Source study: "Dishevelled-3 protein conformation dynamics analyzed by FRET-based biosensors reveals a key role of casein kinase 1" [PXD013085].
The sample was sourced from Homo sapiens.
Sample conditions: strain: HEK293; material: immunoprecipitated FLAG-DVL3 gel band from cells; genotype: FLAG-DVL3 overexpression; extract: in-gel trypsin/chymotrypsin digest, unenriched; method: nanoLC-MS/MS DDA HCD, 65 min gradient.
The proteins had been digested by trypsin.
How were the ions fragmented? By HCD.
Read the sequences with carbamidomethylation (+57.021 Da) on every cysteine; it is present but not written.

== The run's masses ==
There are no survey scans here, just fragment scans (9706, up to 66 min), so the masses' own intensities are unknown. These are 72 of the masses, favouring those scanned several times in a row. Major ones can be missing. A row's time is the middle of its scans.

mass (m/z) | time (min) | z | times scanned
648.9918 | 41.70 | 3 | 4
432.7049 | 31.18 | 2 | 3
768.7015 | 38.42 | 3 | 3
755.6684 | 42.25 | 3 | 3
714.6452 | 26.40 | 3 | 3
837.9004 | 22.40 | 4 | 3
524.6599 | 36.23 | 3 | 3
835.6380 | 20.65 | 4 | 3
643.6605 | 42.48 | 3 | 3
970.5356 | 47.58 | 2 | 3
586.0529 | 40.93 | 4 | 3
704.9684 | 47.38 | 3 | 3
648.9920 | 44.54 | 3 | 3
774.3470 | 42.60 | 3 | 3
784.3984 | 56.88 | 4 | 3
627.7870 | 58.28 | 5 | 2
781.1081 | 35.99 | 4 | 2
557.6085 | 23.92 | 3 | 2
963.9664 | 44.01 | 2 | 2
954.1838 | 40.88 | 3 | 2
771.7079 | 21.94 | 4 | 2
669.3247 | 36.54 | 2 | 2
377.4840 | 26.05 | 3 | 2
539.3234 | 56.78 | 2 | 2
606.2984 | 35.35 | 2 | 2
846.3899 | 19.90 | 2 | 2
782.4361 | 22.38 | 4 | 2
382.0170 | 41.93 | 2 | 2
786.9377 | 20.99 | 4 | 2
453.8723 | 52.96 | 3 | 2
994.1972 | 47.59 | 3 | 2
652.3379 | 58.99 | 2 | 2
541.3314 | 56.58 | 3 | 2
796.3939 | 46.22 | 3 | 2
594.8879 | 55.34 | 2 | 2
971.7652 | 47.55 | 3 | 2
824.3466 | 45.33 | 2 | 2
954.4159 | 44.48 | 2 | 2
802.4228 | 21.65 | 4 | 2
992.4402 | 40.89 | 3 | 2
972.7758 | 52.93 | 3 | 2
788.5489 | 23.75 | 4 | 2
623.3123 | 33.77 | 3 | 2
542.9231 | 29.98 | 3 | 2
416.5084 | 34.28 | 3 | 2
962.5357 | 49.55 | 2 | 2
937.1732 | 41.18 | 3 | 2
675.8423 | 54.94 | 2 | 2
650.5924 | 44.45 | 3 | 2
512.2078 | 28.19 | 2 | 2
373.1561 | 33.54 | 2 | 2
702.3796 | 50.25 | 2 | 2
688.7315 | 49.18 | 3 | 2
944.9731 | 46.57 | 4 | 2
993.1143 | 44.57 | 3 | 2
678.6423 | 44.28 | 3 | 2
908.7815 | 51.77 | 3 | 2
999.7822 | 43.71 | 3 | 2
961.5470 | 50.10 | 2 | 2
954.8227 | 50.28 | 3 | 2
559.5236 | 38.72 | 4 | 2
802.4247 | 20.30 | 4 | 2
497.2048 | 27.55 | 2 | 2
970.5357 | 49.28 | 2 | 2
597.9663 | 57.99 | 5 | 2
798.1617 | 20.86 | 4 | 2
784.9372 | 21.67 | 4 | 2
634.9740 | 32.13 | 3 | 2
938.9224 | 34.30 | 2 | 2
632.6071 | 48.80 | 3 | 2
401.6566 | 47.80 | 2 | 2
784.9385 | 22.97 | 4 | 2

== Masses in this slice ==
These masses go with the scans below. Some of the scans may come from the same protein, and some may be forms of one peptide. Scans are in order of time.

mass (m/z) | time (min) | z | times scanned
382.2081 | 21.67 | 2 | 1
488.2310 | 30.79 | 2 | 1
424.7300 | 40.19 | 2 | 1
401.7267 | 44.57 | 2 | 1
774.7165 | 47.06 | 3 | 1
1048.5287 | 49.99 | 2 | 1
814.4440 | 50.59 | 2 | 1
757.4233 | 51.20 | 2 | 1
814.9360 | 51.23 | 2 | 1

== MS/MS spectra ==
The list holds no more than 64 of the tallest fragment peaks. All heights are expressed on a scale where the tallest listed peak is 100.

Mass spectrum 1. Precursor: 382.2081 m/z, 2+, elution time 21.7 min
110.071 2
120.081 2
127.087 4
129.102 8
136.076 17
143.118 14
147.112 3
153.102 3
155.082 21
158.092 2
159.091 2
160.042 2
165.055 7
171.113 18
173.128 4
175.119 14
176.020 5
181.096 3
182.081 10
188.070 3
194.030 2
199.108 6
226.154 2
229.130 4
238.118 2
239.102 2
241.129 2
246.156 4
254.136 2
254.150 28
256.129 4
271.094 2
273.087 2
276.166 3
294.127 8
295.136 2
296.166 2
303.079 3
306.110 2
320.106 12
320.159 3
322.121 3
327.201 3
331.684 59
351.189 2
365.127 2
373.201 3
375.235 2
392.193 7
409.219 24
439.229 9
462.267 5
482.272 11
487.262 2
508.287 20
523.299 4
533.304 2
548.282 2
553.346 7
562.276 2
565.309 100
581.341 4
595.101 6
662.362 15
What it could be: {"TPGVYAR": 0.99}
From: Chymotrypsinogen A (P00766, Bos taurus), a common contaminant
Annotation: 127.087 int. PG-CO | 136.076 Y immonium | 155.082 int. PG | 158.092 y1-NH3+ | 171.113 a2+ | 175.119 y1+ | 181.096 b2-H2O+ | 199.108 b2+ | 229.130 y2-NH3+ | 238.118 b3-H2O+ | 246.156 y2+ | 254.150 int. PGV | 256.129 b3+ | 320.159 int. GVY | 331.684 y6++ | 373.201 parent-H2O++ | 392.193 y3-NH3+ | 409.219 y3+ | 508.287 y4+ | 548.282 y5-NH3+ | 565.309 y5+ | 662.362 y6+

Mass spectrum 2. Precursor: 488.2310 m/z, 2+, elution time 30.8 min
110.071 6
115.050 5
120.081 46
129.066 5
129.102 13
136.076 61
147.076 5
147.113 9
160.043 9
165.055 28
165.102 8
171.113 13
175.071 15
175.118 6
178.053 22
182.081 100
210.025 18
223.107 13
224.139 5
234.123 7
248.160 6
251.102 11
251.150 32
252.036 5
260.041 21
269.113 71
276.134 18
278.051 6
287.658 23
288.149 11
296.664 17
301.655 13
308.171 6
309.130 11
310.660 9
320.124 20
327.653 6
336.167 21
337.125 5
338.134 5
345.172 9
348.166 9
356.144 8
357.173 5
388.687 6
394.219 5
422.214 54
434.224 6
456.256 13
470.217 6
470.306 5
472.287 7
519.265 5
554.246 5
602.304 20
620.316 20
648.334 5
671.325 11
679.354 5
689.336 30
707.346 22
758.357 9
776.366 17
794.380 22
What it could be: {"GIHNSIGDY": 0.95}
From: Desmoplakin (DSP, P15924)
Annotation: 110.071 H immonium | 136.076 Y immonium | 171.113 b2+ | 182.081 y1+ | 308.171 b3+ | 388.687 b8-H2O++ | 394.219 a4+ | 422.214 b4+ | 554.246 y5+ | 679.354 b7+ | 776.366 b8-H2O+ | 794.380 b8+

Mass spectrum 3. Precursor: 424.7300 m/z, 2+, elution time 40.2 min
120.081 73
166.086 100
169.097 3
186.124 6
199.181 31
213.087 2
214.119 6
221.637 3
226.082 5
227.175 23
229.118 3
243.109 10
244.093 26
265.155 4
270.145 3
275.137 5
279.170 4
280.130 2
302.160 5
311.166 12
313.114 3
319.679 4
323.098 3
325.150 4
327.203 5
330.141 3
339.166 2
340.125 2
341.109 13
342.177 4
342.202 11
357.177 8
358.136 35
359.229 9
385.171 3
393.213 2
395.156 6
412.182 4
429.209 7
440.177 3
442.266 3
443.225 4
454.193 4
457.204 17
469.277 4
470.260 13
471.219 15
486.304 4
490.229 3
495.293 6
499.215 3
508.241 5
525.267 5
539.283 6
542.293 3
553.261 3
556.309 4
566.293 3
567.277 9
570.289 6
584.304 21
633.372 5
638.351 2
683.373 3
What it could be: {"IVQDIFN": 0.40, "other": 0.60}
From: Kinesin-1 heavy chain (KIF5B, P33176), if the peptide is right
Annotation: 120.081 F immonium | 280.130 y2+ | 393.213 y3+ | 490.229 y4-H2O+ | 508.241 y4+

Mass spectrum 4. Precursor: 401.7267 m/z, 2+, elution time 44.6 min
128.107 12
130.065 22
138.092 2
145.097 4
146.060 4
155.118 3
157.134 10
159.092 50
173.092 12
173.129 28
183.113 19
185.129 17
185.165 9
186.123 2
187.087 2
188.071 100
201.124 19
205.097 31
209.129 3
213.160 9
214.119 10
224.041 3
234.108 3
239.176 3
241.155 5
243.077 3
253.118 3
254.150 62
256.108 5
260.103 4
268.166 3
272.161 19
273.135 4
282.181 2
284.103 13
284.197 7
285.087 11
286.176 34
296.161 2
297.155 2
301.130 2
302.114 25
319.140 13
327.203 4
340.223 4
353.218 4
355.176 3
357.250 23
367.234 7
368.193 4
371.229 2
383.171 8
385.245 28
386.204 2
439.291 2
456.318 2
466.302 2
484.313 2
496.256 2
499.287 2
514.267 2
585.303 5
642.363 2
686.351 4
What it could be: {"VTALVNW": 0.98}
From: Chymotrypsinogen A (P00766, Bos taurus), a common contaminant
Annotation: 145.097 int. TA-CO | 157.134 int. AL-CO | 159.092 W immonium | 173.092 int. TA | 173.129 a2+ | 183.113 b2-H2O+ | 185.129 int. AL | 185.165 int. LV-CO | 186.123 int. VN-CO | 187.087 y1-H2O+ | 201.124 b2+ | 205.097 y1+ | 213.160 int. LV | 214.119 int. VN | 254.150 b3-H2O+ | 268.166 int. TAL-H2O | 272.161 b3+ | 284.197 int. ALV | 286.176 int. TAL | 301.130 y2-H2O+ | 302.114 y2-NH3+ | 319.140 y2+ | 327.203 int. LVN | 357.250 a4+ | 367.234 b4-H2O+ | 385.245 b4+ | 456.318 a5+ | 466.302 b5-H2O+ | 484.313 b5+ | 514.267 y4-NH3+ | 585.303 y5-NH3+ | 686.351 y6-NH3+

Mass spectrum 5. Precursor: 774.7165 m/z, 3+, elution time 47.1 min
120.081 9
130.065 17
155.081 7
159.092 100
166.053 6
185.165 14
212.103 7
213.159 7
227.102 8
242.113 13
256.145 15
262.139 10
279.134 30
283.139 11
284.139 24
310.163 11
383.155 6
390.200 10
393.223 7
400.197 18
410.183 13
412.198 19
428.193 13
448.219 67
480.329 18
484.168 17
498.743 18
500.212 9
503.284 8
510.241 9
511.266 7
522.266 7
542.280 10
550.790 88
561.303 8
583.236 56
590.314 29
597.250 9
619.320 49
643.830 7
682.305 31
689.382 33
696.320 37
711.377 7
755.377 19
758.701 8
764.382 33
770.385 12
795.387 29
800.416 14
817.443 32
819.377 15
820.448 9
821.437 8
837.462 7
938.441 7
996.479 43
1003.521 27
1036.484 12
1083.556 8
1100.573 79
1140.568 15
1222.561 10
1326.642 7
What it could be: {"IVN[Ammonia-loss]GEEAVPGSWPWQVSLQDK": 0.70, "other": 0.30}
From: Chymotrypsinogen A (P00766, Bos taurus), a common contaminant, if the peptide is right
Annotation: 155.081 int. PG | 159.092 W immonium | 185.165 a2+ | 213.159 b2+ | 242.113 int. PGS | 256.145 int. WP-CO | 262.139 y2+ | 284.139 int. WP | 383.155 int. VN[Ammonia-loss]GE | 390.200 y3+ | 412.198 int. PWQ | 428.193 int. PGSW | 503.284 y4+ | 511.266 int. PWQV | 542.280 y9-NH3++ | 550.790 y9++ | 590.314 y5+ | 643.830 y10++ | 689.382 y6+ | 696.320 b7+ | 711.377 int. PWQVSL | 755.377 y13-H2O++ | 764.382 y13++ | 795.387 b8+ | 800.416 y7-NH3+ | 817.443 y7+ | 1003.521 y8+ | 1036.484 b11+ | 1083.556 y9-NH3+ | 1100.573 y9+

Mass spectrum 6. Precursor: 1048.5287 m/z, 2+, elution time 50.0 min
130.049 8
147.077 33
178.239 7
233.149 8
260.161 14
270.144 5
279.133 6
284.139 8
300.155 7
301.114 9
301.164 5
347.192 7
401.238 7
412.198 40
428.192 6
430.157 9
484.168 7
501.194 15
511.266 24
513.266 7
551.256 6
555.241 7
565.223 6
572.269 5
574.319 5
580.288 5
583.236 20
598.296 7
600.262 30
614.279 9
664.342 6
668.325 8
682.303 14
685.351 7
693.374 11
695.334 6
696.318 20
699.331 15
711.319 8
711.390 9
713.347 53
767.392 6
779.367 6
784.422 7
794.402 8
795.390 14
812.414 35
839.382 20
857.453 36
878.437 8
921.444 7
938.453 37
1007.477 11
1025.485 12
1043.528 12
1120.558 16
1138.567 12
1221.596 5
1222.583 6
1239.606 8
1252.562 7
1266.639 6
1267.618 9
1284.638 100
What it could be: {"IVNGEEAVPGSWPWQVSLQ": 0.99}
From: Chymotrypsinogen A (P00766, Bos taurus), a common contaminant
Annotation: 130.049 y1-NH3+ | 147.077 y1+ | 260.161 y2+ | 284.139 int. WP | 300.155 int. EAV | 301.114 int. NGE | 347.192 y3+ | 412.198 int. PWQ | 428.192 int. PGSW | 430.157 int. NGEE | 511.266 int. PWQV | 513.266 b5+ | 574.319 y5+ | 598.296 int. PWQVS | 685.351 a7+ | 695.334 b7-H2O+ | 696.318 b7-NH3+ | 713.347 b7+ | 784.422 a8+ | 794.402 b8-H2O+ | 795.390 b8-NH3+ | 812.414 b8+ | 857.453 y7+ | 1043.528 y8+ | 1221.596 b12-H2O+ | 1222.583 b12-NH3+ | 1239.606 b12+ | 1267.618 y11-NH3+ | 1284.638 y11+

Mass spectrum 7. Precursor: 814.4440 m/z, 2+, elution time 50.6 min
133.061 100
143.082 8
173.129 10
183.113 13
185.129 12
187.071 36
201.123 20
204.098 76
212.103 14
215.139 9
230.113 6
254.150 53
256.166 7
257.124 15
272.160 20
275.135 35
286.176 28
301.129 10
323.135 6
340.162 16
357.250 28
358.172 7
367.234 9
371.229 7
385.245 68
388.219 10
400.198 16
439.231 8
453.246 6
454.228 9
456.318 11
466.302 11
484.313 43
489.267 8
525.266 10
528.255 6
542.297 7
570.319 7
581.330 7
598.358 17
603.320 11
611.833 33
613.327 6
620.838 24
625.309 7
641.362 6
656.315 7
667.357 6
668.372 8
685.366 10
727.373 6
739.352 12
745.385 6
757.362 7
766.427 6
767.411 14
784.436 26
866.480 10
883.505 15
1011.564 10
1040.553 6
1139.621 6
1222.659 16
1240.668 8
Compared with scan 4, this peptide measures about 825.43 Da heavier. The peaks in common include that scan's b2+, b3+, b4+ and b5+.
What it could be: {"VTALVNWVQQTLAAN": 0.99}
From: Chymotrypsinogen A (P00766, Bos taurus), a common contaminant
Annotation: 133.061 y1+ | 143.082 int. AA | 173.129 a2+ | 183.113 b2-H2O+ | 185.129 int. AL | 187.071 y2-NH3+ | 201.123 b2+ | 204.098 y2+ | 212.103 int. QT-H2O | 215.139 int. TL | 230.113 int. QT | 254.150 b3-H2O+ | 256.166 int. LAA | 257.124 y3-H2O+ | 272.160 b3+ | 275.135 y3+ | 286.176 int. TAL | 301.129 int. NW | 340.162 int. QQT-H2O | 357.250 a4+ | 358.172 int. QQT | 367.234 b4-H2O+ | 385.245 b4+ | 388.219 y4+ | 400.198 int. VNW | 456.318 a5+ | 466.302 b5-H2O+ | 484.313 b5+ | 489.267 y5+ | 528.255 int. NWVQ | 581.330 b6-NH3+ | 598.358 b6+ | 727.373 y7-H2O+ | 745.385 y7+ | 766.427 b7-H2O+ | 767.411 b7-NH3+ | 784.436 b7+ | 866.480 b8-NH3+ | 883.505 b8+ | 1011.564 b9+ | 1139.621 b10+ | 1222.659 b11-H2O+ | 1240.668 b11+

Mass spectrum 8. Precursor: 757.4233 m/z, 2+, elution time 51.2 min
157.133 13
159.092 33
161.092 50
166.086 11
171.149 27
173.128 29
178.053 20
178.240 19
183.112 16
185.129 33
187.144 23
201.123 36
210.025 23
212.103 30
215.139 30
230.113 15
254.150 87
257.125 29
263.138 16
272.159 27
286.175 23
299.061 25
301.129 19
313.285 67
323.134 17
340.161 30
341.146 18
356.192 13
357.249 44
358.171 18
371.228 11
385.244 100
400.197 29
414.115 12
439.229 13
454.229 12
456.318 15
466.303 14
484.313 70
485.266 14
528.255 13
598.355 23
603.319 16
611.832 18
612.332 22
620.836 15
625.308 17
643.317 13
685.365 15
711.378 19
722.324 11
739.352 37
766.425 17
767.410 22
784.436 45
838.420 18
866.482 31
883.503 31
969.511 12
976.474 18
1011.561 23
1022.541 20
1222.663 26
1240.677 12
Relative to scan 7, the neutral mass is about 114.04 Da lighter. The peaks in common include that scan's b3+, b4+, b5+, b6+, b7+, b8+, b9+ and b11+. Moved by the same mass: scan 7's y3+ to 161.092 (y2+ here).
What it could be: {"VTALVNWVQQTLAA": 0.99}
From: Chymotrypsinogen A (P00766, Bos taurus), a common contaminant
Annotation: 157.133 int. AL-CO | 159.092 W immonium | 161.092 y2+ | 173.128 a2+ | 183.112 b2-H2O+ | 185.129 int. AL | 187.144 int. TL-CO | 201.123 b2+ | 212.103 int. QT-H2O | 215.139 int. TL | 230.113 int. QT | 254.150 b3-H2O+ | 257.125 int. QQ | 272.159 b3+ | 286.175 int. TAL | 301.129 int. NW | 340.161 int. QQT-H2O | 356.192 int. VQQ | 357.249 a4+ | 358.171 int. QQT | 385.244 b4+ | 400.197 int. VNW | 456.318 a5+ | 466.303 b5-H2O+ | 484.313 b5+ | 485.266 y5-H2O+ | 528.255 int. NWVQ | 598.355 b6+ | 766.425 b7-H2O+ | 767.410 b7-NH3+ | 784.436 b7+ | 866.482 b8-NH3+ | 883.503 b8+ | 1011.561 b9+ | 1222.663 b11-H2O+ | 1240.677 b11+

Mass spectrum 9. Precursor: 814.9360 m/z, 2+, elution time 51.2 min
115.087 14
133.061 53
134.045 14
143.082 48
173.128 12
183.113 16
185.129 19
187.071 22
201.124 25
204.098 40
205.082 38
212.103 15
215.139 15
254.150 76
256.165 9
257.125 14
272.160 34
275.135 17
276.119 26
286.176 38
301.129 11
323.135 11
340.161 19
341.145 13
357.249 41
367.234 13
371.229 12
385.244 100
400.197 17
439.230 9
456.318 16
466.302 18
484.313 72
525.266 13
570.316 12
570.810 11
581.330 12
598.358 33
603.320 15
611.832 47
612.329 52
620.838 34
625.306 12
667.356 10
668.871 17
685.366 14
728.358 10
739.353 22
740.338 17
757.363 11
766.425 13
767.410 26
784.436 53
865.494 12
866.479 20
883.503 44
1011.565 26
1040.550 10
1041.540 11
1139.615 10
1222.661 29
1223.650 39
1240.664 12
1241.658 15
Against scan 7, this peptide measures about 0.98 Da heavier. Shared peaks include scan 7's b4+, b5+, b6+, b7+, b8+, b9+, b10+ and b11+. Shifted by that mass: scan 7's y1+ to 134.045, y2+ to 205.082, y3+ to 276.119.
What it could be: {"VTALVNWVQQTLAAN[Deamidated]": 0.90}
From: Chymotrypsinogen A (P00766, Bos taurus), a common contaminant
Annotation: 115.087 int. AA-CO | 134.045 y1+ | 143.082 int. AA | 173.128 a2+ | 183.113 b2-H2O+ | 185.129 int. AL | 187.071 y2-H2O+ | 201.124 b2+ | 205.082 y2+ | 215.139 int. TL | 254.150 b3-H2O+ | 256.165 int. LAA | 257.125 int. QQ | 272.160 b3+ | 276.119 y3+ | 286.176 int. TAL | 301.129 int. NW | 357.249 a4+ | 367.234 b4-H2O+ | 385.244 b4+ | 400.197 int. VNW | 456.318 a5+ | 466.302 b5-H2O+ | 484.313 b5+ | 581.330 b6-NH3+ | 598.358 b6+ | 728.358 y7-H2O+ | 766.425 b7-H2O+ | 767.410 b7-NH3+ | 784.436 b7+ | 865.494 b8-H2O+ | 866.479 b8-NH3+ | 883.503 b8+ | 1011.565 b9+ | 1139.615 b10+ | 1222.661 b11-H2O+ | 1223.650 b11-NH3+ | 1240.664 b11+ | 1241.658 b11+ M+1

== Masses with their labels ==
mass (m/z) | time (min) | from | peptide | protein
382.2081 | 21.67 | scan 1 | TPGVYAR | Chymotrypsinogen A (P00766) of Bos taurus, a contaminant
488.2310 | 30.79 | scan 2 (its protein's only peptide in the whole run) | GIHNSIGDY | DSP (rests on one peptide)
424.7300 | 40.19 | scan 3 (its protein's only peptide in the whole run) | IVQDIFN (only a guess) | KIF5B, if the peptide is right (rests on one peptide)
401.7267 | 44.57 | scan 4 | VTALVNW | Chymotrypsinogen A (P00766) of Bos taurus, a contaminant
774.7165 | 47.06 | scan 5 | IVN[Ammonia-loss]GEEAVPGSWPWQVSLQDK (uncertain) | Chymotrypsinogen A (P00766) of Bos taurus, a contaminant, if the peptide is right
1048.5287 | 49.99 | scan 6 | IVNGEEAVPGSWPWQVSLQ | Chymotrypsinogen A (P00766) of Bos taurus, a contaminant
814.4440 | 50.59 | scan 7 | VTALVNWVQQTLAAN | Chymotrypsinogen A (P00766) of Bos taurus, a contaminant
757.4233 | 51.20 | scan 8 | VTALVNWVQQTLAA | Chymotrypsinogen A (P00766) of Bos taurus, a contaminant
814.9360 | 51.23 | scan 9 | VTALVNWVQQTLAAN[Deamidated] | Chymotrypsinogen A (P00766) of Bos taurus, a contaminant

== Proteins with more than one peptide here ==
- Scans 1, 4, 6, 7, 8 and 9: 5 peptides of Chymotrypsinogen A (P00766, Bos taurus), a common contaminant. These scans cover residues 16-34 and 224-245 of its 245 residues. Scan 5 may belong here too.